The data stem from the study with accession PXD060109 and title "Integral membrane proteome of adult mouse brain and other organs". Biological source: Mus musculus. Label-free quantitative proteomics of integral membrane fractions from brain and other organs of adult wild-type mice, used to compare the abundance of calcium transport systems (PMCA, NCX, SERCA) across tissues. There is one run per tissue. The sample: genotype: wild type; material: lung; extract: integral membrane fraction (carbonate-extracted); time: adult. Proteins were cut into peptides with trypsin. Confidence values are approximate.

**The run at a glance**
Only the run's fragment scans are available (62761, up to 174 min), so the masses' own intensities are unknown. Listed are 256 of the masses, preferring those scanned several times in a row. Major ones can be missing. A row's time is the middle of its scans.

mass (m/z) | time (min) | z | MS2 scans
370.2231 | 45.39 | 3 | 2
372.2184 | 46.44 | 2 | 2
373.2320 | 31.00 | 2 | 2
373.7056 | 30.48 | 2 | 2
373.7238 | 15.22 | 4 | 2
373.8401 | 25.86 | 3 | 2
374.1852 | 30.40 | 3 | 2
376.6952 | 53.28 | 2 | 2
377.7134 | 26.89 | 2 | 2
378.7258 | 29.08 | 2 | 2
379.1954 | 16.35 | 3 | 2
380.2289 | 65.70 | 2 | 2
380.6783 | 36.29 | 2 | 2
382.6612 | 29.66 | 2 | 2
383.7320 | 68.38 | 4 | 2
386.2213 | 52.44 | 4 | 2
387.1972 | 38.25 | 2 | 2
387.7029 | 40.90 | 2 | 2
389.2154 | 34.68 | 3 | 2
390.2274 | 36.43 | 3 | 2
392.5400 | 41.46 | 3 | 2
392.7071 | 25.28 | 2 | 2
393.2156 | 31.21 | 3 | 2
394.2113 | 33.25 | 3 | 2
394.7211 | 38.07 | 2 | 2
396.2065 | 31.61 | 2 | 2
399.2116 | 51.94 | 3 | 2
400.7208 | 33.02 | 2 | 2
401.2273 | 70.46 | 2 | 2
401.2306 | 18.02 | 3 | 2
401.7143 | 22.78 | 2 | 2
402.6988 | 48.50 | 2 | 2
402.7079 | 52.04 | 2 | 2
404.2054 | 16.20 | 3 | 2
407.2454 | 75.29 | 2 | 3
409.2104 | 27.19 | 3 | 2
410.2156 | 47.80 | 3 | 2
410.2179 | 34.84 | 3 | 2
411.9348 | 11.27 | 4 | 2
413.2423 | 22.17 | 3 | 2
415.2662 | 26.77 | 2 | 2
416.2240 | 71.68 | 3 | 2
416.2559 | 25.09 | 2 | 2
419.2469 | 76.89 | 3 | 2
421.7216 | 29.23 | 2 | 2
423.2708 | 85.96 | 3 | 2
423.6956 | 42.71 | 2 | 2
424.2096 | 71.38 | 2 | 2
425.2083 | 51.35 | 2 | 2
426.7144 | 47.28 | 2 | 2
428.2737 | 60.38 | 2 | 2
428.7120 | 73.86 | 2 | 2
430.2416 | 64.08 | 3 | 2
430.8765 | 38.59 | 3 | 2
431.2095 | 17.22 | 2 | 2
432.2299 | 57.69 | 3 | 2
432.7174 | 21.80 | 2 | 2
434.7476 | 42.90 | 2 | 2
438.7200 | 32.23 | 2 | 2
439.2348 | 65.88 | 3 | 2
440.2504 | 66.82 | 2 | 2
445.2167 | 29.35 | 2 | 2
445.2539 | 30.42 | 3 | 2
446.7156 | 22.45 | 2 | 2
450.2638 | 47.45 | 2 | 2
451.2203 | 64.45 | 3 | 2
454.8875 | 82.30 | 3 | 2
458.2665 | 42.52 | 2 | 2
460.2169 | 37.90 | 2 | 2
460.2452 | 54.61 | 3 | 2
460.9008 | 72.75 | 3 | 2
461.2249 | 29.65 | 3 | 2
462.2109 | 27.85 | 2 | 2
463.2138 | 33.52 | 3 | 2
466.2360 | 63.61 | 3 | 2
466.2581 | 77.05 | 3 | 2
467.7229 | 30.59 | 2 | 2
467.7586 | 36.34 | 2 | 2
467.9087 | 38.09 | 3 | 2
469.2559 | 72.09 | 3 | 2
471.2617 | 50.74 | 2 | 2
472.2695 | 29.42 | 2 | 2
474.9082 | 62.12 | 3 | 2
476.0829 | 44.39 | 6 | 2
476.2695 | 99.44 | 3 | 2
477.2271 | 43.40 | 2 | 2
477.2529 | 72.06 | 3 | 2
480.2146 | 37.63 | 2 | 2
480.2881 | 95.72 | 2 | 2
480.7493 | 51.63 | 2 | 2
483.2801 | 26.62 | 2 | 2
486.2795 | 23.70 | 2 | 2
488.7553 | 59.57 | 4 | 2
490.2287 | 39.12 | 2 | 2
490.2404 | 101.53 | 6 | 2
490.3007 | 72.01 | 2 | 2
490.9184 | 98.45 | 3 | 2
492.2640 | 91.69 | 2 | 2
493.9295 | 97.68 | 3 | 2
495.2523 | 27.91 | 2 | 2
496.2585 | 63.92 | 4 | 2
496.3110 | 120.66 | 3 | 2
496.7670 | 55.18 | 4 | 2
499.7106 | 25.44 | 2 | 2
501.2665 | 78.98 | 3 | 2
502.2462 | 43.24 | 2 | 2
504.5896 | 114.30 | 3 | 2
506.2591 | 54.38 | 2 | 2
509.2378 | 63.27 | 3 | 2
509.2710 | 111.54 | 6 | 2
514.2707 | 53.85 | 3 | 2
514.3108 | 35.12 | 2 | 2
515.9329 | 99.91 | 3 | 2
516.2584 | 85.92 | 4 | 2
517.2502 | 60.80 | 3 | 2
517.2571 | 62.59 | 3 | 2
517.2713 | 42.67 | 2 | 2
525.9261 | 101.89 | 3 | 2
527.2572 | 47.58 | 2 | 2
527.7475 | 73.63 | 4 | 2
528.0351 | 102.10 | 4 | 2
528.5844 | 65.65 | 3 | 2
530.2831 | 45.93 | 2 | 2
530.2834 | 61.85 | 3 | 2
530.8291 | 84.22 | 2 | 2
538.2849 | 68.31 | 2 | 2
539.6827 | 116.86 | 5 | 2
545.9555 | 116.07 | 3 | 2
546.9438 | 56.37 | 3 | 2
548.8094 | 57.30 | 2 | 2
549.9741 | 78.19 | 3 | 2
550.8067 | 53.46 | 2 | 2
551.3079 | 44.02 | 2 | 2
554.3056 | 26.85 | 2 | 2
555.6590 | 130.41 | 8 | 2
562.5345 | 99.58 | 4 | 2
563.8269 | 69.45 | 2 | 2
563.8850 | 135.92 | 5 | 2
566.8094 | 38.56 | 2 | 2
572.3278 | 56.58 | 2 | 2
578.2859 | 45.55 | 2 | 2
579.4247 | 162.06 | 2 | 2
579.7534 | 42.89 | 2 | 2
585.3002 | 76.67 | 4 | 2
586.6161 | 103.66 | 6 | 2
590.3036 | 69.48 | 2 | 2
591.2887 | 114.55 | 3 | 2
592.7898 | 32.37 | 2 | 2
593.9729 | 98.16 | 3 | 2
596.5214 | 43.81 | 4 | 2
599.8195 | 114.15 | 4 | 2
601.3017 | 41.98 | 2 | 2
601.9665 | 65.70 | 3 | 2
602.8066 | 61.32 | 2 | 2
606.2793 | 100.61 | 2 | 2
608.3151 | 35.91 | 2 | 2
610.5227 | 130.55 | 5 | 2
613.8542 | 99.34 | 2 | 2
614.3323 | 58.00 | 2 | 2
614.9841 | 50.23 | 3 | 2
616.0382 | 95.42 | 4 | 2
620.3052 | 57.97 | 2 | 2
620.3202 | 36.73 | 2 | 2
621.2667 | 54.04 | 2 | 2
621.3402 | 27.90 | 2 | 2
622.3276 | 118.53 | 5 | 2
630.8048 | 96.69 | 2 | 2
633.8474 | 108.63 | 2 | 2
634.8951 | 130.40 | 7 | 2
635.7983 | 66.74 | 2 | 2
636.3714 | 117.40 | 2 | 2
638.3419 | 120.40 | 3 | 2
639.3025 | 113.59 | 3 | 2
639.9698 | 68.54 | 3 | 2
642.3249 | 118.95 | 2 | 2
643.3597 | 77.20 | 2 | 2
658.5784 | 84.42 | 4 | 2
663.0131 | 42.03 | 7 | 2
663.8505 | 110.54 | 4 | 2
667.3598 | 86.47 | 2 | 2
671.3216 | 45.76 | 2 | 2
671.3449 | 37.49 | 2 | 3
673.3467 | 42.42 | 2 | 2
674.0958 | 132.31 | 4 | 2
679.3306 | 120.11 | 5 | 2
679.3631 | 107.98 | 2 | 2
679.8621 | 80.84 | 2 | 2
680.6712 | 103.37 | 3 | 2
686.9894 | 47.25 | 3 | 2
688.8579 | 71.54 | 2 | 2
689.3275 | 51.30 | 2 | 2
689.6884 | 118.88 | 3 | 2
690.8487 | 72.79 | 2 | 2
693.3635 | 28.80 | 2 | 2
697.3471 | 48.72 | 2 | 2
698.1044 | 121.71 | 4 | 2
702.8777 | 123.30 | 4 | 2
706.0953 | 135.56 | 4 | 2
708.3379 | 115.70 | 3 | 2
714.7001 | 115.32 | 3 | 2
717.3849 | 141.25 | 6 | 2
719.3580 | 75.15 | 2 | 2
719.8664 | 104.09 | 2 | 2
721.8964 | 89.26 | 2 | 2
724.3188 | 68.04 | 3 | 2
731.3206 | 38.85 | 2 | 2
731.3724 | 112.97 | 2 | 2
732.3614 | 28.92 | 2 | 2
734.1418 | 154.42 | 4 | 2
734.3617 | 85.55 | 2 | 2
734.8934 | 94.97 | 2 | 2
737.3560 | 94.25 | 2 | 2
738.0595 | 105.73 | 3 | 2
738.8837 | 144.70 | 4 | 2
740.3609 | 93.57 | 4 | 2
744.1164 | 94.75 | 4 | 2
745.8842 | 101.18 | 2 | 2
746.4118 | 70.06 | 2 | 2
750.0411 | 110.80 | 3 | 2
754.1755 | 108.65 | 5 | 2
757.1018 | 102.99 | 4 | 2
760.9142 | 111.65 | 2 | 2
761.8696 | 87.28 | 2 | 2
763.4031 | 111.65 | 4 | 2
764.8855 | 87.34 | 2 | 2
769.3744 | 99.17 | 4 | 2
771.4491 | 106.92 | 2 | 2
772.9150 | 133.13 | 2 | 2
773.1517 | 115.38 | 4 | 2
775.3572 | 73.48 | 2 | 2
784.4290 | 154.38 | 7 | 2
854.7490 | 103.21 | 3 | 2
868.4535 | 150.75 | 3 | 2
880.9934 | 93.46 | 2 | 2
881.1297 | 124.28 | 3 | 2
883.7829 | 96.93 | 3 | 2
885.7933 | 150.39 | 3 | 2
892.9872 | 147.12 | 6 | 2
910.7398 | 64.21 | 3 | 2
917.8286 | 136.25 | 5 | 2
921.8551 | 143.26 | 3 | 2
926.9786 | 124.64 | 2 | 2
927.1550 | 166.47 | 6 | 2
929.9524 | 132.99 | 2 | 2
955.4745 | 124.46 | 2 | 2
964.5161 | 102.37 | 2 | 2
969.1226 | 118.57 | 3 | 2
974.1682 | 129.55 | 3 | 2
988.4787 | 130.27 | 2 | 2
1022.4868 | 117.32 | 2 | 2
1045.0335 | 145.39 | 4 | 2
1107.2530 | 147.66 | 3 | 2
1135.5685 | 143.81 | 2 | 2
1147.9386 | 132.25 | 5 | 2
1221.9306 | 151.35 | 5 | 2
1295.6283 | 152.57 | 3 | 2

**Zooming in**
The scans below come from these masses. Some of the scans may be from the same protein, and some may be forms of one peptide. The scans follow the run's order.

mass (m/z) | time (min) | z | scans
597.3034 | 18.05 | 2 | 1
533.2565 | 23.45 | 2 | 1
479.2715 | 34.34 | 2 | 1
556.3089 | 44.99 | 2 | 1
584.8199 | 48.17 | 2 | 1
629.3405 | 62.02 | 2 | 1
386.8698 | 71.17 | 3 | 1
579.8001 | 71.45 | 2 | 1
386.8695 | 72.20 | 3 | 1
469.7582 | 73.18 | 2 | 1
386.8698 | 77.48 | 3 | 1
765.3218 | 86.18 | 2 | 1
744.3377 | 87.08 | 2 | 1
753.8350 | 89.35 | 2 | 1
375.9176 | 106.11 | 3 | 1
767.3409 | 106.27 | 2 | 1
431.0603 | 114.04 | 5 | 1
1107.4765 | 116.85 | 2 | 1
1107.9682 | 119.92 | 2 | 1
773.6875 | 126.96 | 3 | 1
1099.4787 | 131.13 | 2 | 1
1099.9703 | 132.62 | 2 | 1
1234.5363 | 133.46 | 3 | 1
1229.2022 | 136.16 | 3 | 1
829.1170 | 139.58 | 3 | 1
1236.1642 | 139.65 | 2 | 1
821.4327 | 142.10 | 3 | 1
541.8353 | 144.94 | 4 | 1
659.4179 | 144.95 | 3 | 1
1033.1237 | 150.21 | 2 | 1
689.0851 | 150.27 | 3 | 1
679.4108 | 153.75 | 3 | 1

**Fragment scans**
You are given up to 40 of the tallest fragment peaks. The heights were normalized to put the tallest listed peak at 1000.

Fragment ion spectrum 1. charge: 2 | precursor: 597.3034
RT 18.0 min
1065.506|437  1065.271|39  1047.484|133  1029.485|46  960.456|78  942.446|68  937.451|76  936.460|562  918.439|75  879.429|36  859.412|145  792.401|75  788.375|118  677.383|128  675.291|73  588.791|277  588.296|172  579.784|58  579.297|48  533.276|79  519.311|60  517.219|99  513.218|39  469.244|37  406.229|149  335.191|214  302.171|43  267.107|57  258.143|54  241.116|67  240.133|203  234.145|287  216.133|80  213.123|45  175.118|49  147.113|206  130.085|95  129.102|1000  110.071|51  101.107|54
Ranking:
* KEGSDGTLATSK | 99%
Source protein: Signal recognition particle receptor subunit alpha (Srpra, Q9DBG7)
Explained peaks:
y1-18: 129.102
y10: 936.460
y11: 1065.506
y2: 234.145
prec-17^2+: 588.791
y3: 335.191
y1: 147.113
b2-18: 240.133
prec-18^2+: 588.296
y4: 406.229
b9: 859.412
b11: 1047.484
y7: 677.383
b8: 788.375
b5: 517.219
y1-17: 130.085
y2-18: 216.133
b10: 960.456
y10-18: 918.439
y8: 792.401
b7: 675.291
b10-18: 942.446
b2-17: 241.116
y5: 519.311
b2: 258.143
a1: 101.107
b11-18: 1029.485
y6-17^2+: 302.171
y9: 879.429

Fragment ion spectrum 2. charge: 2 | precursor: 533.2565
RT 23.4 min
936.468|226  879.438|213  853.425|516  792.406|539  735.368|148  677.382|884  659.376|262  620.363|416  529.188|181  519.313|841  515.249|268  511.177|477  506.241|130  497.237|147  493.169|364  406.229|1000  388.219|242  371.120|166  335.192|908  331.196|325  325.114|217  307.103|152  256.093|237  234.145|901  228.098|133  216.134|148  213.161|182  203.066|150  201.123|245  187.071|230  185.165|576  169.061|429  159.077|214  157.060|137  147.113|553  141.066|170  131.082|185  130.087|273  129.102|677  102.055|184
Relative to scan 1, this peptide measures about 128.09 Da lighter. Recurring here: that scan's y2, y3, y4, y5, y7, y8, y9 and y10.
Ranking:
* EGSDGTLATSK | 99%
Source protein: Signal recognition particle receptor subunit alpha (Srpra, Q9DBG7)
Explained peaks:
y4: 406.229
y3: 335.192
y2: 234.145
y7: 677.382
y5: 519.313
y1-18: 129.102
y1: 147.113
y8: 792.406
b2-18: 169.061
y6: 620.363
y1-17: 130.087
y7-18: 659.376
y4-18: 388.219
b3-18: 256.093
b2: 187.071
y10: 936.468
a2: 159.077
y9: 879.438
a1: 102.055
b6-18: 529.188
b4-18: 371.120
int(SD): 203.066
y2-18: 216.134

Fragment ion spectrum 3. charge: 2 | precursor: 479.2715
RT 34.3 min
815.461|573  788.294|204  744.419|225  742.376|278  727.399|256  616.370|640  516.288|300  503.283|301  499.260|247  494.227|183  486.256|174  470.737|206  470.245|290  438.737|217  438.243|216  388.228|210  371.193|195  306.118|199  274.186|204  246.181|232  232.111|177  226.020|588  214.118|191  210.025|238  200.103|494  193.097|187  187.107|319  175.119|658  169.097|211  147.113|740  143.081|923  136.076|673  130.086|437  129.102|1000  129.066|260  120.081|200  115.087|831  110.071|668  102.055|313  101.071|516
Ranking:
* AAAQIQEVK | 99%
Source protein: Band 3 anion transport protein (Slc4a1, P04919)
Explained peaks:
y1-18: 129.102
b2: 143.081
a2: 115.087
y1: 147.113
y5: 616.370
y7: 815.461
imm(Q): 101.071
y1-17: 130.086
imm(E): 102.055
y4: 503.283
y6-17: 727.399
y2: 246.181
y6: 744.419
int(IQE): 371.193
b3: 214.118
y4-17: 486.256

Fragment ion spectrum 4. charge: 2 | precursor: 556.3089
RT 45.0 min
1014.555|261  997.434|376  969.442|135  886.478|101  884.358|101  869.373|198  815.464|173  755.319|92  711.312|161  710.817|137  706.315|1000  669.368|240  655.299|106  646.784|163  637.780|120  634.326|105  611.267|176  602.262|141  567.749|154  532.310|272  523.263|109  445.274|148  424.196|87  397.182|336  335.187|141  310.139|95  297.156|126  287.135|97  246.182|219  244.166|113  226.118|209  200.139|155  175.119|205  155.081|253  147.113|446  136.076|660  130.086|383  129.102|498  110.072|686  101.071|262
Compared with scan 3, the neutral mass is about 154.07 Da heavier. Recurring here: that scan's y1, y2 and y7. Moved by the same mass: scan 3's b2 to 297.156 (b4 here).
Ranking:
* PGAAAQIQEVK | 99%
Source protein: Band 3 anion transport protein (Slc4a1, P04919)
Explained peaks:
y1-18: 129.102
y1: 147.113
y1-17: 130.086
imm(Q): 101.071
y10: 1014.555
b2: 155.081
y2: 246.182
b3: 226.118
y7: 815.464
b4: 297.156

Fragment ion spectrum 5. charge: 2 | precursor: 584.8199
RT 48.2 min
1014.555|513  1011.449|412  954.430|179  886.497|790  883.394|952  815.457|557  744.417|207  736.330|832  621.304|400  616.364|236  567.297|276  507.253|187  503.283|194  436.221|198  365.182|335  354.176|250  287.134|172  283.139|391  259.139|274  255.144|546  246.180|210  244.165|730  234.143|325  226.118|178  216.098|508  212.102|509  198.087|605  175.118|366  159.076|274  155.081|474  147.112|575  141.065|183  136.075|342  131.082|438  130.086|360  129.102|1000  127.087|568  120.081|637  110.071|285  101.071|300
Against scan 4, the neutral mass is about 57.02 Da heavier. Shared peaks include that scan's y1, y2, y7 and y10. Moved by the same mass: that scan's b2 to 212.102 (b3 here), b3 to 283.139 (b4 here), b4 to 354.176 (b5 here).
Ranking:
* GPGAAAQIQEVK | 99%
Source protein: Band 3 anion transport protein (Slc4a1, P04919)
Explained peaks:
y1-18: 129.102
y8: 886.497
y1: 147.112
a2: 127.087
y7: 815.457
a4: 255.144
y10: 1014.555
b3: 212.102
b2: 155.081
b4: 283.139
y1-17: 130.086
imm(Q): 101.071
b5: 354.176
y5: 616.364
y2: 246.180
y6: 744.417
y4: 503.283
int(PGA): 226.118

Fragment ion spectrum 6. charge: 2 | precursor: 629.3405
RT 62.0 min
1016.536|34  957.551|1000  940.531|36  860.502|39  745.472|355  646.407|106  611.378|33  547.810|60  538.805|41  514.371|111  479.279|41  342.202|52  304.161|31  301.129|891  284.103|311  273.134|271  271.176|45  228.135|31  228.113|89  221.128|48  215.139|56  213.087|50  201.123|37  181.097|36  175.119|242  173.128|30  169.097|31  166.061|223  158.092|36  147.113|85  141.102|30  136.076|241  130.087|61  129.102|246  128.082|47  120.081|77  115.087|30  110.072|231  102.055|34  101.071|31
Ranking:
* YHPDVPFVKR | 99%
Source protein: Band 3 anion transport protein (Slc4a1, P04919)
Explained peaks:
y8: 957.551
b2: 301.129
y6: 745.472
a2: 273.134
y1: 175.119
imm(Y): 136.076
imm(H): 110.072
y5: 646.407
imm(F): 120.081
y9^2+: 547.810
int(PD): 213.087
y8^2+: 479.279
y9-18^2+: 538.805
y7: 860.502
y8-17: 940.531
y1-17: 158.092

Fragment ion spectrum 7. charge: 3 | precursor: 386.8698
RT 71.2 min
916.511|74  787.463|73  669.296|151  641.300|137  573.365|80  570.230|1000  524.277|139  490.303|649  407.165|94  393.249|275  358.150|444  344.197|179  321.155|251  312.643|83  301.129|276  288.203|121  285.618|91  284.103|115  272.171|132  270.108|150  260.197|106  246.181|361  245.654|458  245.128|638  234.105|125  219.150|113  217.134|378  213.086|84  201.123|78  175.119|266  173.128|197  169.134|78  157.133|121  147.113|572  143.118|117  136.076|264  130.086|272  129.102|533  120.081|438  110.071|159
Ranking:
* YHPD[Carbamidomethyl]VPFVK | 25%
* YH[Carbamidomethyl]PDVPFVK | 25%
* [Carbamidomethyl]-YHPDVPFVK | 20%
* something else | 30%
The peaks do not settle the modification site.
Source protein: Band 3 anion transport protein (Slc4a1, P04919), if the peptide is right
Explained peaks for the leading candidate:
b4: 570.230
y4: 490.303
int(PF): 245.128
y1: 147.113
y1-18: 129.102
y4^2+: 245.654
imm(F): 120.081
int(PF-28): 217.134
y2: 246.181
b2: 301.129
y3: 393.249
y1-17: 130.086
imm(Y): 136.076
int(VPF): 344.197
imm(H): 110.071
b5: 669.296
int(PD[Carbamidomethyl]): 270.108
a5: 641.300
int(HPD[Carbamidomethyl]): 407.165
b4^2+: 285.618

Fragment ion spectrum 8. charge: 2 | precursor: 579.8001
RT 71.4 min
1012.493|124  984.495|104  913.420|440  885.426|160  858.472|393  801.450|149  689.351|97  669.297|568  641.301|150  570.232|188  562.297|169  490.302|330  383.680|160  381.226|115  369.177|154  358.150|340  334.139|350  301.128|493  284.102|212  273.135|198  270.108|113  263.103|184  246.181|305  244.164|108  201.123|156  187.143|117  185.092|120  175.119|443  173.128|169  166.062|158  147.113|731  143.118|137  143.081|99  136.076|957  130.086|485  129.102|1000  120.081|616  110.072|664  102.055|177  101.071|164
Ranking:
* YHPD[Carbamidomethyl]VPFVK | 70%
* something else | 30%
Source protein: Band 3 anion transport protein (Slc4a1, P04919), if the peptide is right
Explained peaks:
y1-18: 129.102
imm(Y): 136.076
y1: 147.113
imm(H): 110.072
imm(F): 120.081
b5: 669.297
b2: 301.128
y1-17: 130.086
b7: 913.420
y7: 858.472
y4: 490.302
y2: 246.181
a2: 273.135
b4: 570.232
a7: 885.426
b6^2+: 383.680
int(PD[Carbamidomethyl]V): 369.177
a5: 641.301
b8: 1012.493
int(PD[Carbamidomethyl]): 270.108
a8: 984.495

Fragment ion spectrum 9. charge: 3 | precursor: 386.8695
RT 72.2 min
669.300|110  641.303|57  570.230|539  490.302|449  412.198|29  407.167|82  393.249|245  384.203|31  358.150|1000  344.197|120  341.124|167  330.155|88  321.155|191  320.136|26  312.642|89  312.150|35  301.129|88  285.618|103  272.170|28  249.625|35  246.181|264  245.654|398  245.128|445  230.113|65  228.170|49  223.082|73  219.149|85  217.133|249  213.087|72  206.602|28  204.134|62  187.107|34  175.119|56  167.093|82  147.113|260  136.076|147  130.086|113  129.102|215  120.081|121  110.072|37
Ranking:
* YH[Carbamidomethyl]PDVPFVK | 50%
* [Carbamidomethyl]-YHPDVPFVK | 25%
* something else | 25%
The peaks do not settle the modification site.
Source protein: Band 3 anion transport protein (Slc4a1, P04919), if the peptide is right
Explained peaks for the leading candidate:
b2: 358.150
b4: 570.230
y4: 490.302
int(PF): 245.128
y4^2+: 245.654
y2: 246.181
y1: 147.113
int(PF-28): 217.133
y3: 393.249
y1-18: 129.102
imm(Y): 136.076
imm(F): 120.081
int(VPF): 344.197
y1-17: 130.086
b5: 669.300
b4^2+: 285.618
a2: 330.155
int(H[Carbamidomethyl]PD): 407.167
int(PD): 213.087
a5: 641.303
y2-18: 228.170
imm(H): 110.072

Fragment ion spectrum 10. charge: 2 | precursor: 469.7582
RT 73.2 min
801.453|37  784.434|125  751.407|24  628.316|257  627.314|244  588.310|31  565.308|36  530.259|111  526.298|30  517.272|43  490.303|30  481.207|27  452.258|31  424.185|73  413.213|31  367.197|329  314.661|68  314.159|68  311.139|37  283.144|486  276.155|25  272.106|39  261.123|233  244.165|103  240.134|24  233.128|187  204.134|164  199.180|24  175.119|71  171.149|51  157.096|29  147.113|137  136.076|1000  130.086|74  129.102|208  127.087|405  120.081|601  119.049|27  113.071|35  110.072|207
Ranking:
* HPDVPFVK | 45%
* something else | 55%
Source protein: Band 3 anion transport protein (Slc4a1, P04919), if the peptide is right
Explained peaks:
imm(F): 120.081
y1-18: 129.102
imm(H): 110.072
y1: 147.113
y7-17: 784.434
y1-17: 130.086
y7: 801.453
y4: 490.303

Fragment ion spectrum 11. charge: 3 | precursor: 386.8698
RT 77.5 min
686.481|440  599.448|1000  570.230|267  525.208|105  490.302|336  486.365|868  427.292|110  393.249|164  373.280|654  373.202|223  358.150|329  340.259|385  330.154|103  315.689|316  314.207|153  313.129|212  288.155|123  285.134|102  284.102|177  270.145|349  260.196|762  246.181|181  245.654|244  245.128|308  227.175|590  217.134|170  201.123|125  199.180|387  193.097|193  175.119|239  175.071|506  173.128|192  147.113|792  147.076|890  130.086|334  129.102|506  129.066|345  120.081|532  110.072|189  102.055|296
Ranking:
* [Carbamidomethyl]-YHPDVPFVK | 40%
* YH[Carbamidomethyl]PDVPFVK | 30%
* something else | 30%
The peaks do not settle the modification site.
Source protein: Band 3 anion transport protein (Slc4a1, P04919), if the peptide is right
Explained peaks for the leading candidate:
y1: 147.113
imm(F): 120.081
y1-18: 129.102
y4: 490.302
y1-17: 130.086
b2: 358.150
b4: 570.230
y4^2+: 245.654
a1: 193.097
imm(H): 110.072
y2: 246.181
y3: 393.249
a2: 330.154

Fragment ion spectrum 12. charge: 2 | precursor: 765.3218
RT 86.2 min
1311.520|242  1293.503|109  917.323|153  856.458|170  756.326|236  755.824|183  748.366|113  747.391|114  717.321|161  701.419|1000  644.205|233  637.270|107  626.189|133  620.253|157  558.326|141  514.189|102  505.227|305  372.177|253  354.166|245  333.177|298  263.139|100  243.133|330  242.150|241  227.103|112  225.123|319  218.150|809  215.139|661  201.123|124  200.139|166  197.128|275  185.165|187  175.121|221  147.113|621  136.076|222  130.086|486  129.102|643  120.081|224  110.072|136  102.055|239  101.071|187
Ranking:
* ELELQC[Carbamidomethyl]LDGDDAK plus an aluminium ion in place of three protons (+23.958 Da), site not determined | 90%
Source protein: Band 3 anion transport protein (Slc4a1, P04919)
Explained peaks:
y2: 218.150
a2: 215.139
y1-18: 129.102
y1: 147.113
y1-17: 130.086
b2: 243.133
b2-18: 225.123
y5: 505.227
y3: 333.177
b3: 372.177
b3-18: 354.166
int(LQ): 242.150
a1: 102.055
y6: 644.205
imm(Q): 101.071
y2-18: 200.139
y8: 917.323
y2-17: 201.123
y9-18^2+: 514.189

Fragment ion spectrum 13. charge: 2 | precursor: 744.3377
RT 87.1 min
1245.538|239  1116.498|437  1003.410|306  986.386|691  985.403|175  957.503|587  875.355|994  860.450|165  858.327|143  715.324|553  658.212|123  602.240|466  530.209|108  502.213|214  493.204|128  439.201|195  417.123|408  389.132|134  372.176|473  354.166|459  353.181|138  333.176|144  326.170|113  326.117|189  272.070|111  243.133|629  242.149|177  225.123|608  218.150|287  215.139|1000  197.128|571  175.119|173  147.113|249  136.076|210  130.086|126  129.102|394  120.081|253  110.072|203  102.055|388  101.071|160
Ranking:
* ELELQC[Carbamidomethyl]LD[Dehydrated]GDDAK | 45%
* ELELQC[Carbamidomethyl]LDGD[Dehydrated]DAK | 45%
* something else | 10%
The peaks do not settle the modification site.
Source protein: Band 3 anion transport protein (Slc4a1, P04919)
Explained peaks for the leading candidate:
a2: 215.139
y8: 875.355
y9-17: 986.386
b2: 243.133
b2-18: 225.123
y7: 715.324
b3: 372.176
y6: 602.240
b3-18: 354.166
y10: 1116.498
y1-18: 129.102
a1: 102.055
y9: 1003.410
y2: 218.150
y1: 147.113
y11: 1245.538
y9^2+: 502.213
int(LQ): 242.149
y9-18: 985.403
imm(Q): 101.071
y3: 333.176
y8-17: 858.327
y9-18^2+: 493.204
y1-17: 130.086

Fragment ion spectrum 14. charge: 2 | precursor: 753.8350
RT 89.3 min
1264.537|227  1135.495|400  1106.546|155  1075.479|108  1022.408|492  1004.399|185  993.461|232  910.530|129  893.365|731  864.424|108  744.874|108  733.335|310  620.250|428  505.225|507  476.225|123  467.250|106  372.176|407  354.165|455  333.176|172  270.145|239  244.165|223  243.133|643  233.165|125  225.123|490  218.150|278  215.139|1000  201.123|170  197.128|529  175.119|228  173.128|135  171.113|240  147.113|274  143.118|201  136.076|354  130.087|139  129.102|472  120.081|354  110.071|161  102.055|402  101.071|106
Against scan 12, the neutral mass is about 22.97 Da lighter. Shared peaks include scan 12's b2, b3, y1, y2, y3 and y5.
Ranking:
* ELELQ[Deamidated]C[Carbamidomethyl]LDGDDAK | 99%
Source protein: Band 3 anion transport protein (Slc4a1, P04919)
Explained peaks:
a2: 215.139
y8: 893.365
b2: 243.133
y5: 505.225
y9: 1022.408
b2-18: 225.123
y1-18: 129.102
b3-18: 354.165
y6: 620.250
b3: 372.176
a1: 102.055
y10: 1135.495
y7: 733.335
y2: 218.150
y1: 147.113
y11: 1264.537
y9-18: 1004.399
y3: 333.176
y2-17: 201.123
y1-17: 130.087
b4-18: 467.250

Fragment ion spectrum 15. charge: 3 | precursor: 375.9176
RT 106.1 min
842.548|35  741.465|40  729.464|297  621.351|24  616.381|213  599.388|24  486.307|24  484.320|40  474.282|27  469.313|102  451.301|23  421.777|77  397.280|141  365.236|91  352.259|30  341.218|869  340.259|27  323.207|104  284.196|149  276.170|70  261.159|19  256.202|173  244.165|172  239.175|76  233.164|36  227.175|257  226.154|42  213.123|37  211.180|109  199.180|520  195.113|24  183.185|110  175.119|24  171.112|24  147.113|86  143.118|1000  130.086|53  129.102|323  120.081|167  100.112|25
Ranking:
* [Carbamidomethyl]-ILLLFKPPK | 70%
* something else | 30%
Source protein: Band 3 anion transport protein (Slc4a1, P04919), if the peptide is right
Explained peaks:
a1: 143.118
y3: 341.218
int(LL-28): 199.180
y1-18: 129.102
y6: 729.464
int(LL): 227.175
y5: 616.381
a2: 256.202
y2: 244.165
imm(F): 120.081
b2: 284.196
b3: 397.280
y3-18: 323.207
y4: 469.313
y6^2+: 365.236
y1: 147.113
y7^2+: 421.777
int(FK): 276.170
y1-17: 130.086
y2-18: 226.154
int(LF-28): 233.164
y7: 842.548
int(LLL): 340.259
int(PP): 195.113
int(LFKP): 486.307
b1: 171.112
y4-18: 451.301
int(LF): 261.159

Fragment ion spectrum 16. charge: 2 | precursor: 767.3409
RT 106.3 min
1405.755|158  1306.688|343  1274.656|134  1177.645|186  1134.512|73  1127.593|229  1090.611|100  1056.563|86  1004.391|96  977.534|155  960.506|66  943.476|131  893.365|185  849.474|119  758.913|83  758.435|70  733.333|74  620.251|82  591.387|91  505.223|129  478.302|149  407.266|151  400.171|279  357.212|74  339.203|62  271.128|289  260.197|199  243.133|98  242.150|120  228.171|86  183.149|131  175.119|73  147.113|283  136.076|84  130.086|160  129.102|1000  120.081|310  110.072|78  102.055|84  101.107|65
Compared with scan 14, this peptide measures about 27.01 Da heavier. Shared peaks include that scan's y1, y5, y6, y7 and y8.
Ranking:
* [Formyl]-ELELQC[Carbamidomethyl]LDGDDAK | 90%
Source protein: Band 3 anion transport protein (Slc4a1, P04919)
Explained peaks:
y1-18: 129.102
b2: 271.128
y1: 147.113
b3: 400.171
y8: 893.365
y1-17: 130.086
y5: 505.223
a2: 243.133
y9-17: 1004.391
imm(E): 102.055
y6: 620.251
y7: 733.333
y10: 1134.512
imm(K): 101.107

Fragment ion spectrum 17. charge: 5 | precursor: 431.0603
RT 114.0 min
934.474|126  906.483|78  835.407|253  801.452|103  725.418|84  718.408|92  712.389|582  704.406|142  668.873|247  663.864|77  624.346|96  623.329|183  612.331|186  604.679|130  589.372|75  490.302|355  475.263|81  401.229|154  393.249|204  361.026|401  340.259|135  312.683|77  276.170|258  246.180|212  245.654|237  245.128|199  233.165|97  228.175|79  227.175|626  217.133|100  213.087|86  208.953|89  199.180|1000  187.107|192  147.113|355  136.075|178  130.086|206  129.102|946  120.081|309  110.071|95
Ranking:
* ILLLFKPPKYHPDVPFVK | 99%
Source protein: Band 3 anion transport protein (Slc4a1, P04919)
Explained peaks:
a2: 199.180
y1-18: 129.102
b2: 227.175
y12^2+: 712.389
y1: 147.113
y4: 490.302
imm(F): 120.081
int(FK): 276.170
y4^2+: 245.654
y2: 246.180
y1-17: 130.086
y3: 393.249
int(PF): 245.128
int(PPKYH): 623.329
imm(Y): 136.075
y7^2+: 401.229
b3: 340.259
y15^3+: 604.679
y7: 801.452
int(PF-28): 217.133
imm(H): 110.071
int(PD): 213.087
y12^3+: 475.263
y11^2+: 663.864
y5: 589.372

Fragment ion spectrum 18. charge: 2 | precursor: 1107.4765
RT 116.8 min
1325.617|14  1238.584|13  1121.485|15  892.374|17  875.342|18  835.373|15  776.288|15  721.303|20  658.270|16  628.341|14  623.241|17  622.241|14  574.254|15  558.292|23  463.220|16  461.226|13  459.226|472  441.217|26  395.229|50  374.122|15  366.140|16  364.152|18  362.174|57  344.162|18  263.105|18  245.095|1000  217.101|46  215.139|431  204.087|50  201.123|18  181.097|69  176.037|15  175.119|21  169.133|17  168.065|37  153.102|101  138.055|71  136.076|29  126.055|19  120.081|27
Ranking:
* VTFDEENGLDEYDEVPM[Oxidation]PV | 90%
Source protein: Band 3 anion transport protein (Slc4a1, P04919)
Explained peaks:
y4: 459.226
y2: 215.139
y3: 362.174
y4-64: 395.229
imm(Y): 136.076
imm(F): 120.081
y4-18: 441.217
y5: 558.292
b6: 721.303
b2: 201.123
y3-18: 344.162
b8-17: 875.342
int(TFD): 364.152
b8: 892.374
b4: 463.220
b5-18: 574.254

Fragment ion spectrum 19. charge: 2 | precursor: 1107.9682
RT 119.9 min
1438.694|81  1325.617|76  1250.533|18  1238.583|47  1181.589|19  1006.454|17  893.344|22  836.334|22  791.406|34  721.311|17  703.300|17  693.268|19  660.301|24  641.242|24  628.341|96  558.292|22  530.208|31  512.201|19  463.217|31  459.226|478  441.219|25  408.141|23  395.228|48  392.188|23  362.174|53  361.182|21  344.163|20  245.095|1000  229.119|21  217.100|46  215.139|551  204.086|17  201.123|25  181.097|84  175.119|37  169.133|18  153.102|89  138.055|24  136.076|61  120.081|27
Against scan 18, the neutral mass is about 0.98 Da heavier. The peaks in common include scan 18's b2, b4, b6, y2, y3, y4 and y5. Shifted by that mass: scan 18's b8 to 893.344.
Ranking:
* VTFDEEN[Deamidated]GLDEYDEVPM[Oxidation]PV | 98%
Source protein: Band 3 anion transport protein (Slc4a1, P04919)
Explained peaks:
int(PM[Oxidation]): 245.095
y2: 215.139
y4: 459.226
imm(Y): 136.076
y3: 362.174
y4-64: 395.228
int(PM[Oxidation]-28): 217.100
b4: 463.217
imm(F): 120.081
b2: 201.123
y4-18: 441.219
int(DEY): 408.141
b7: 836.334
y5: 558.292
b8: 893.344
int(LD): 229.119
y3-18: 344.163
b9: 1006.454
b6-18: 703.300
b6: 721.311

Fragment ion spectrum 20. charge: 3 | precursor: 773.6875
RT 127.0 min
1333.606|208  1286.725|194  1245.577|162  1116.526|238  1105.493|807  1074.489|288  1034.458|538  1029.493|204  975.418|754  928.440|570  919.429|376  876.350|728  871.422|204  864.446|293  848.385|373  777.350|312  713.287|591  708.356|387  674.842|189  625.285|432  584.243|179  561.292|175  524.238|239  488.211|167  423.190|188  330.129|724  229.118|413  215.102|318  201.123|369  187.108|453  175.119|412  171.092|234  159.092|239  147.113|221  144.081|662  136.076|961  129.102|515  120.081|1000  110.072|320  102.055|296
Ranking: no confident match
Some peaks fit a peptide that may have been co-isolated: DVDIADAAYYFER [z=2] - y1 175.119, b2 215.102, b3 330.129, y7 919.429, y8 1034.458, y9 1105.493, y11 1333.606

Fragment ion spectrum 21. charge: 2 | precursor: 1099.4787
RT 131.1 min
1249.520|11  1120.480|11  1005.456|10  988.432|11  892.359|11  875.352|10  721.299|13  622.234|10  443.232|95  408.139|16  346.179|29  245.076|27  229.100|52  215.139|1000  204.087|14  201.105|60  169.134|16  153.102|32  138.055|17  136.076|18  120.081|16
Relative to scan 18, the neutral mass is about 16.00 Da lighter. Shared peaks include that scan's b6 and y2. Shifted by that mass: that scan's y3 to 346.179, y4 to 443.232.
Ranking:
* VTFDEENGLDEYDEVPMPV | 90%
Source protein: Band 3 anion transport protein (Slc4a1, P04919)
Explained peaks:
y2: 215.139
y4: 443.232
int(PM-28): 201.105
int(PM): 229.100
y3: 346.179
int(DE): 245.076
imm(Y): 136.076
imm(F): 120.081
int(DEY): 408.139
b6: 721.299
b9-17: 988.432
b11: 1249.520
b10: 1120.480
b9: 1005.456

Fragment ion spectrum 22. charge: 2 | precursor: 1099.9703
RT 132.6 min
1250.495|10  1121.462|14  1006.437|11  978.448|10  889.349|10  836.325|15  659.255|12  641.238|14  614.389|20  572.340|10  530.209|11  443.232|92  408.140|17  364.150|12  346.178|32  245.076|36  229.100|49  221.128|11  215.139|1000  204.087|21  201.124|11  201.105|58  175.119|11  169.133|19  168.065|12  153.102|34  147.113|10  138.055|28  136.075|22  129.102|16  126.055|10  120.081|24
Against scan 21, the neutral mass is about 0.98 Da heavier. Recurring here: scan 21's y2, y3 and y4. Moved by the same mass: that scan's b9 to 1006.437, b10 to 1121.462, b11 to 1250.495.
Ranking:
* VTFDEEN[Deamidated]GLDEYDEVPMPV | 85%
* something else | 15%
Source protein: Band 3 anion transport protein (Slc4a1, P04919)
Explained peaks:
y2: 215.139
y4: 443.232
int(PM-28): 201.105
int(PM): 229.100
int(DE): 245.076
y3: 346.178
imm(F): 120.081
imm(Y): 136.075
int(DEY): 408.140
b7: 836.325
b10: 1121.462
int(TFD): 364.150
b2: 201.124
b9: 1006.437
b11: 1250.495

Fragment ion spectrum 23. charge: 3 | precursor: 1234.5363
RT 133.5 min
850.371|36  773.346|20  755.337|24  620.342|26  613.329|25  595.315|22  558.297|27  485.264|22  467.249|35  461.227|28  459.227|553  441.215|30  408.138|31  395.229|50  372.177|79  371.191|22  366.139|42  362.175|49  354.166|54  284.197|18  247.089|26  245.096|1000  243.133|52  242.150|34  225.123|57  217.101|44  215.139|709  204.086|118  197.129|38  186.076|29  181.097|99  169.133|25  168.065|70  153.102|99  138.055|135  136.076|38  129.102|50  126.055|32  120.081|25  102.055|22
Relative to scan 19, this peptide measures about 1486.67 Da heavier. The peaks in common include that scan's y2, y3, y4 and y5.
Ranking:
* ELELQC[Carbamidomethyl]LDGDDAKVTFDEEN[Deamidated]GLDEYDEVPM[Oxidation]PV | 80%
* ELELQC[Carbamidomethyl]LDGDDAKVTFDEENGLDEYDEVPM[Oxidation]PV picked at isotope +1 | 5%
The extra dalton could be deamidation or an isotope peak.
Source protein: Band 3 anion transport protein (Slc4a1, P04919)
Explained peaks for the leading candidate:
int(PM[Oxidation]): 245.096
y2: 215.139
y4: 459.227
b3: 372.177
b2-18: 225.123
b3-18: 354.166
b2: 243.133
y4-64: 395.229
y3: 362.175
int(PM[Oxidation]-28): 217.101
imm(Y): 136.076
y2-18: 197.129
b4-18: 467.249
int(LQ): 242.150
int(DEY): 408.138
y4-18: 441.215
y5: 558.297
imm(F): 120.081
b5: 613.329
b6-18: 755.337
b5-18: 595.315
int(ELQ): 371.191
a1: 102.055
b4: 485.264
b6: 773.346

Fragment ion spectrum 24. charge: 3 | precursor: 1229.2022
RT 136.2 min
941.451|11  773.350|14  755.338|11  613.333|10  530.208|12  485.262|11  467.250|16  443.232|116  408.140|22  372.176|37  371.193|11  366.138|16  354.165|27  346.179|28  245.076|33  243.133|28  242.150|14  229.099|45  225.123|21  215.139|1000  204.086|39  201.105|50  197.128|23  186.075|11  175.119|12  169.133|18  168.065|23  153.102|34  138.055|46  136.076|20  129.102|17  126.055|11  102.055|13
Against scan 22, this peptide measures about 1486.66 Da heavier. Recurring here: scan 22's y2, y3 and y4.
Ranking:
* ELELQC[Carbamidomethyl]LDGDDAKVTFDEEN[Deamidated]GLDEYDEVPMPV | 60%
* something else | 40%
Source protein: Band 3 anion transport protein (Slc4a1, P04919), if the peptide is right
Explained peaks:
y2: 215.139
y4: 443.232
int(PM-28): 201.105
int(PM): 229.099
b3: 372.176
int(DE): 245.076
y3: 346.179
b2: 243.133
b3-18: 354.165
y2-18: 197.128
int(DEY): 408.140
b2-18: 225.123
imm(Y): 136.076
b4-18: 467.250
int(LQ): 242.150
b6: 773.350
a1: 102.055
b6-18: 755.338
int(ELQ): 371.193
b4: 485.262

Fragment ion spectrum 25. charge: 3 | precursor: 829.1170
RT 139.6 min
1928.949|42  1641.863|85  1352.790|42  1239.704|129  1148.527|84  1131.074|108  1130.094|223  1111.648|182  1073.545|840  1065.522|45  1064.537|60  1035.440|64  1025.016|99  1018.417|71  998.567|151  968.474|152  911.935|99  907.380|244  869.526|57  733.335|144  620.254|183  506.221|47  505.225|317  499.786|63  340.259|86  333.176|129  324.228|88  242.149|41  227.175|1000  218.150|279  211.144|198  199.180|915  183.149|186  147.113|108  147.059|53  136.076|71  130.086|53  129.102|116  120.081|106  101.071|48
Compared with scan 16, this peptide measures about 951.66 Da heavier. Shared peaks include scan 16's y1, y5, y6 and y7.
Ranking:
* LILPLIFRELELQC[Propionamide]LDGDDAK | 90%
Source protein: Band 3 anion transport protein (Slc4a1, P04919)
Explained peaks:
b2: 227.175
a2: 199.180
y18^2+: 1073.545
y5: 505.225
y2: 218.150
y8: 907.380
y19^2+: 1130.094
int(LP): 211.144
int(LP-28): 183.149
y6: 620.254
y16^2+: 968.474
y7: 733.335
y3: 333.176
y1-18: 129.102
y1: 147.113
imm(F): 120.081
y17^2+: 1025.016
y15^2+: 911.935
int(ILP): 324.228
b3: 340.259
y10: 1148.527
y9-17: 1018.417
y9: 1035.440
y18-18^2+: 1064.537
y1-17: 130.086
imm(Q): 101.071
int(LQ): 242.149

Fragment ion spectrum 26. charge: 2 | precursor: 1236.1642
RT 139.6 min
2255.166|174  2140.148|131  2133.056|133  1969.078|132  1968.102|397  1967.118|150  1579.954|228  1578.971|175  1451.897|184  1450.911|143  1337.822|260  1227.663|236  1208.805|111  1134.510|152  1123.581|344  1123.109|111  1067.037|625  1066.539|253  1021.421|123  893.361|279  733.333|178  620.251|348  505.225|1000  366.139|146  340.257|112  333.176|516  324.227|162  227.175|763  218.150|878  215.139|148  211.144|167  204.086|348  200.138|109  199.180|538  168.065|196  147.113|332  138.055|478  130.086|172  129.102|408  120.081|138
Against scan 25, the neutral mass is about 14.02 Da lighter. Shared peaks include scan 25's b2, b3, y1, y2, y3, y5, y6 and y7. Moved by the same mass, divided by the ion's charge: that scan's y8 to 893.361, y9 to 1021.421, y10 to 1134.510, y18^2+ to 1066.539.
Ranking:
* LILPLIFRELELQC[Carbamidomethyl]LDGDDAK | 99%
Source protein: Band 3 anion transport protein (Slc4a1, P04919)
Explained peaks:
y5: 505.225
y2: 218.150
b2: 227.175
y18^2+ isotope: 1067.037
a2: 199.180
y3: 333.176
y1-18: 129.102
y6: 620.251
y1: 147.113
y8: 893.361
b11: 1337.822
y18^2+: 1066.539
prec-17^2+: 1227.663
y7: 733.333
b13: 1578.971
y1-17: 130.086
int(LP): 211.144
int(ILP): 324.227
y10: 1134.510
b16: 1967.118
b12: 1450.911
imm(F): 120.081
y9: 1021.421
b3: 340.257
y2-18: 200.138

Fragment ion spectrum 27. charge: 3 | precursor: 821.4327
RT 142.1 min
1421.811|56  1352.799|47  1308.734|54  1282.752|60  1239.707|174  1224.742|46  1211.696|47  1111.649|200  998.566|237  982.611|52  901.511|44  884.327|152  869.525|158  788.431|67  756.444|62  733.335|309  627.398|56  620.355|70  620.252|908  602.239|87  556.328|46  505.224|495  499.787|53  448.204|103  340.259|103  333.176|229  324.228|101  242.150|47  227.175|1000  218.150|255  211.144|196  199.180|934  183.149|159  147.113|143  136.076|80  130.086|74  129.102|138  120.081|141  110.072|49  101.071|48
Relative to scan 26, this peptide measures about 9.04 Da lighter. The peaks in common include scan 26's b2, b3, y1, y2, y3, y5, y6 and y7. Moved by the same mass: scan 26's y8 to 884.327.
Ranking:
* LILPLIFRELELQC[Trioxidation]LDGDDAK | 90%
Source protein: Band 3 anion transport protein (Slc4a1, P04919)
Explained peaks:
b2: 227.175
a2: 199.180
y6: 620.252
y5: 505.224
y7: 733.335
y2: 218.150
y3: 333.176
int(LP): 211.144
int(LP-28): 183.149
y8: 884.327
y1: 147.113
imm(F): 120.081
y1-18: 129.102
b3: 340.259
y4: 448.204
int(ILP): 324.228
y6-18: 602.239
y1-17: 130.086
int(PLIFRE): 756.444
int(PLIFR): 627.398
imm(Q): 101.071
int(LQ): 242.150

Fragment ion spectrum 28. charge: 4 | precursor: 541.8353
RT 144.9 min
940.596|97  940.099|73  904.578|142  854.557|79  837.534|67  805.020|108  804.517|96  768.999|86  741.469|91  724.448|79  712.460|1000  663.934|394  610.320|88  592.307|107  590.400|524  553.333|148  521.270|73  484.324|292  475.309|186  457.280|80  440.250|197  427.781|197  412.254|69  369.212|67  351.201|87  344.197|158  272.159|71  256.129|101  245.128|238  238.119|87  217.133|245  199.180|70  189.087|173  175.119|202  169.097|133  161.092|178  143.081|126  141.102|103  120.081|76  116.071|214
Ranking:
* STPASLALPFVLILTVPLRR | 99%
Source protein: Band 3 anion transport protein (Slc4a1, P04919)
Explained peaks:
y12^2+: 712.460
y10^2+: 590.400
y11^2+: 663.934
y8^2+: 484.324
int(PF-28): 217.133
int(PF): 245.128
y1: 175.119
y7^2+: 427.781
int(PASLA): 440.250
y12^3+: 475.309
a2: 161.092
b2: 189.087
int(PFV): 344.197
int(PASLAL): 553.333
y16^2+: 904.578
int(PA): 169.097
y14^2+ isotope: 805.020
int(PA-28): 141.102
int(PAS): 256.129
y17^2+ isotope: 940.596
y14^2+: 804.517
y6: 741.469
b7-18: 610.320
int(PAS-18): 238.119
y13^2+: 768.999
int(LPFV): 457.280
y6-17: 724.448
y7: 854.557
imm(F): 120.081
y17^2+: 940.099
int(ASL): 272.159
y7-17: 837.534
int(PASL): 369.212

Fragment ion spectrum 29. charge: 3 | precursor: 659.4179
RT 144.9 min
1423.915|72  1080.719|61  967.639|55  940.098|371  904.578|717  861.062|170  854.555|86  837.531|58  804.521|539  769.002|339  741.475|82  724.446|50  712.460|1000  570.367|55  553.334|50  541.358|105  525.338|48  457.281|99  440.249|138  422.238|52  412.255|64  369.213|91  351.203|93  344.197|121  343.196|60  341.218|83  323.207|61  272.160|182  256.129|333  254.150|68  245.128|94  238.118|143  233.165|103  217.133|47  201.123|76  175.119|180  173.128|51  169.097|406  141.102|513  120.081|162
Relative to scan 28, the neutral mass is about 188.08 Da lighter. Recurring here: scan 28's y1, y6, y7, y12^2+, y13^2+, y14^2+, y16^2+ and y17^2+.
Ranking:
* PASLALPFVLILTVPLRR | 99%
Source protein: Band 3 anion transport protein (Slc4a1, P04919)
Explained peaks:
y12^2+: 712.460
y16^2+: 904.578
y14^2+: 804.521
a2: 141.102
b2: 169.097
y17^2+: 940.098
y13^2+: 769.002
b3: 256.129
int(ASL): 272.160
y1: 175.119
y15^2+: 861.062
imm(F): 120.081
b3-18: 238.118
b5: 440.249
int(PFV): 344.197
y4: 541.358
int(LPFV): 457.281
int(PF): 245.128
b4-18: 351.203
b4: 369.213
y7: 854.555
a4: 341.218
y6: 741.475
int(SL): 201.123
y12: 1423.915
int(ASL-18): 254.150
a5: 412.255
y9: 1080.719
int(ASLA): 343.196
y7-17: 837.531
y8: 967.639
int(PFVLI): 570.367
b5-18: 422.238
int(SL-28): 173.128
y6-17: 724.446
b6: 553.334
a6: 525.338
int(PF-28): 217.133

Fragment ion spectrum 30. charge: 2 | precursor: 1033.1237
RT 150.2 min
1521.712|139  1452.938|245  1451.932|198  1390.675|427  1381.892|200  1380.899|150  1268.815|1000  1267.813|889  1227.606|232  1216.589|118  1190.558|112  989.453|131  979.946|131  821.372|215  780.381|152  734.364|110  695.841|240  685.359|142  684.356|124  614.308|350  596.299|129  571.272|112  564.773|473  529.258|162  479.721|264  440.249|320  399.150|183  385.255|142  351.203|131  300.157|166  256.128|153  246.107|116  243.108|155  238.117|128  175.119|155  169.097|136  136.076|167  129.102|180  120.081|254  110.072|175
Ranking:
* [Carbamidomethyl]-STPASLALPFVLILTVPLR | 35%
* something else | 65%
Source protein: Band 3 anion transport protein (Slc4a1, P04919), if the peptide is right
Explained peaks:
y11 isotope: 1268.815
y11: 1267.813
b6: 614.308
int(PASLA): 440.249
imm(F): 120.081
y13 isotope: 1452.938
y12 isotope: 1381.892
y13: 1451.932
y1: 175.119
int(PAS): 256.128
y12: 1380.899
b7: 685.359
y3: 385.255
b6-18: 596.299
int(PAS-18): 238.117
b2: 246.107

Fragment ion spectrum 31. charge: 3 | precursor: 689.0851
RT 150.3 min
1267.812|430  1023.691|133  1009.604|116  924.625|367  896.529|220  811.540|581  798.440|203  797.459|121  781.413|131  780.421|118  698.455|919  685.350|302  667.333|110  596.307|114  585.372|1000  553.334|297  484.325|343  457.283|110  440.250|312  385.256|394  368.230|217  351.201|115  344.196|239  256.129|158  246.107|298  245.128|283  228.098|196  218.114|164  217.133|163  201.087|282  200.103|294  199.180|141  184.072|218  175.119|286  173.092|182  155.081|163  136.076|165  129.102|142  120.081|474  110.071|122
Ranking:
* [Carbamidomethyl]-STPASLALPFVLILTVPLR | 60%
* something else | 40%
Source protein: Band 3 anion transport protein (Slc4a1, P04919), if the peptide is right
Explained peaks:
y5: 585.372
y6: 698.455
y7: 811.540
imm(F): 120.081
y11: 1267.812
y3: 385.256
y8: 924.625
y4: 484.325
int(PASLA): 440.250
b7: 685.350
b2: 246.107
int(PASLAL): 553.334
y1: 175.119
int(PF): 245.128
int(PFV): 344.196
y3-17: 368.230
b8: 798.440
b2-18: 228.098
a2: 218.114
int(PF-28): 217.133
int(PAS): 256.129
y9: 1023.691
b8-18: 780.421
b6-18: 596.307
int(LPFV): 457.283

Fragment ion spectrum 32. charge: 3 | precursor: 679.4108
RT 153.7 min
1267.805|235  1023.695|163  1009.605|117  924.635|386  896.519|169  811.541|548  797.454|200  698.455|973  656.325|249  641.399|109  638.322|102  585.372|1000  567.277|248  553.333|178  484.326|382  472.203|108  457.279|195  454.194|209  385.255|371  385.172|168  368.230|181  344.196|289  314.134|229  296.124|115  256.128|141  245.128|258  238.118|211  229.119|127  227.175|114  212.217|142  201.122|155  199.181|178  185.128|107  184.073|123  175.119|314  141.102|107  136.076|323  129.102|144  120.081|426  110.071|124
Ranking:
* [Formyl]-STPASLALPFVLILTVPLR | 90%
Source protein: Band 3 anion transport protein (Slc4a1, P04919)
Explained peaks:
y5: 585.372
y6: 698.455
y7: 811.541
imm(F): 120.081
y4: 484.326
y3: 385.255
y1: 175.119
int(PFV): 344.196
int(PF): 245.128
b7: 656.325
b6-18: 567.277
y11: 1267.805
b3: 314.134
int(PAS-18): 238.118
b5-18: 454.194
int(LPFV): 457.279
y3-17: 368.230
int(PASLAL): 553.333
int(LI-28): 199.181
b4: 385.172
y9: 1023.695
int(SL): 201.122
int(PAS): 256.128
b3-18: 296.124
int(LI): 227.175
b5: 472.203
int(LA): 185.128

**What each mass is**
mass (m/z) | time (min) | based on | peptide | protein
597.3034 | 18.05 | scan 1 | KEGSDGTLATSK | Srpra
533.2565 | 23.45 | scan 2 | EGSDGTLATSK | Srpra
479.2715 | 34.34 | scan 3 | AAAQIQEVK | Slc4a1
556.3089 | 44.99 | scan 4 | PGAAAQIQEVK | Slc4a1
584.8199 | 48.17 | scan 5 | GPGAAAQIQEVK | Slc4a1
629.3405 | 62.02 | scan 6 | YHPDVPFVKR | Slc4a1
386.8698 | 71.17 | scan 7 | YHPD[Carbamidomethyl]VPFVK (only a guess) | Slc4a1, if the peptide is right
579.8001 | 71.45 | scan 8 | YHPD[Carbamidomethyl]VPFVK (uncertain) | Slc4a1, if the peptide is right
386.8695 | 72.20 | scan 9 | YH[Carbamidomethyl]PDVPFVK (only a guess) | Slc4a1, if the peptide is right
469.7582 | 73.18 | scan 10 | HPDVPFVK (only a guess) | Slc4a1, if the peptide is right
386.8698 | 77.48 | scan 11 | [Carbamidomethyl]-YHPDVPFVK (only a guess) | Slc4a1, if the peptide is right
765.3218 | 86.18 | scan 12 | ELELQC[Carbamidomethyl]LDGDDAK with an aluminium ion in place of three protons (+23.958 Da) (unlocalised) | Slc4a1
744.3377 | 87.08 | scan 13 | ELELQC[Carbamidomethyl]LD[Dehydrated]GDDAK (site uncertain) | Slc4a1
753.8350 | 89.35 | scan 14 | ELELQ[Deamidated]C[Carbamidomethyl]LDGDDAK | Slc4a1
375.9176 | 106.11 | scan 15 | [Carbamidomethyl]-ILLLFKPPK (uncertain) | Slc4a1, if the peptide is right
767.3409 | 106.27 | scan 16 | [Formyl]-ELELQC[Carbamidomethyl]LDGDDAK | Slc4a1
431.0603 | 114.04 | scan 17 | ILLLFKPPKYHPDVPFVK | Slc4a1
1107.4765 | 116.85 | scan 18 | VTFDEENGLDEYDEVPM[Oxidation]PV | Slc4a1
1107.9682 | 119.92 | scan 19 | VTFDEEN[Deamidated]GLDEYDEVPM[Oxidation]PV | Slc4a1
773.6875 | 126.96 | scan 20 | unassigned | -
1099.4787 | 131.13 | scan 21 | VTFDEENGLDEYDEVPMPV | Slc4a1
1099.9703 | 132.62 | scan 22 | VTFDEEN[Deamidated]GLDEYDEVPMPV | Slc4a1
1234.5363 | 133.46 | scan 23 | ELELQC[Carbamidomethyl]LDGDDAKVTFDEEN[Deamidated]GLDEYDEVPM[Oxidation]PV (uncertain) | Slc4a1
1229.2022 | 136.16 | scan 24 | ELELQC[Carbamidomethyl]LDGDDAKVTFDEEN[Deamidated]GLDEYDEVPMPV (uncertain) | Slc4a1, if the peptide is right
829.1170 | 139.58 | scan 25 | LILPLIFRELELQC[Propionamide]LDGDDAK | Slc4a1
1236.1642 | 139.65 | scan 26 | LILPLIFRELELQC[Carbamidomethyl]LDGDDAK | Slc4a1
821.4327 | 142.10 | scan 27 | LILPLIFRELELQC[Trioxidation]LDGDDAK | Slc4a1
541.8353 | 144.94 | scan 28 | STPASLALPFVLILTVPLRR | Slc4a1
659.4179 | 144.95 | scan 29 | PASLALPFVLILTVPLRR | Slc4a1
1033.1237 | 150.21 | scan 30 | [Carbamidomethyl]-STPASLALPFVLILTVPLR (only a guess) | Slc4a1, if the peptide is right
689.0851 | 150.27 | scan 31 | [Carbamidomethyl]-STPASLALPFVLILTVPLR (uncertain) | Slc4a1, if the peptide is right
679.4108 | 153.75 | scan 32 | [Formyl]-STPASLALPFVLILTVPLR | Slc4a1

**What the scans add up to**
- Scans 1 and 2: 2 peptides of Signal recognition particle receptor subunit alpha (Srpra, Q9DBG7). These scans cover residues 174-185 of its 636 residues.
- Scans 3, 4, 5, 6, 12, 13, 14, 16, 17, 18, 19, 21, 22, 23, 25, 26, 27, 28, 29 and 32: 12 peptides of Band 3 anion transport protein (Slc4a1, P04919). These scans cover residues 764-775, 827-845 and 870-929 of its 929 residues. Scans 7, 8, 9, 10, 11, 15, 24, 30 and 31 may belong here too.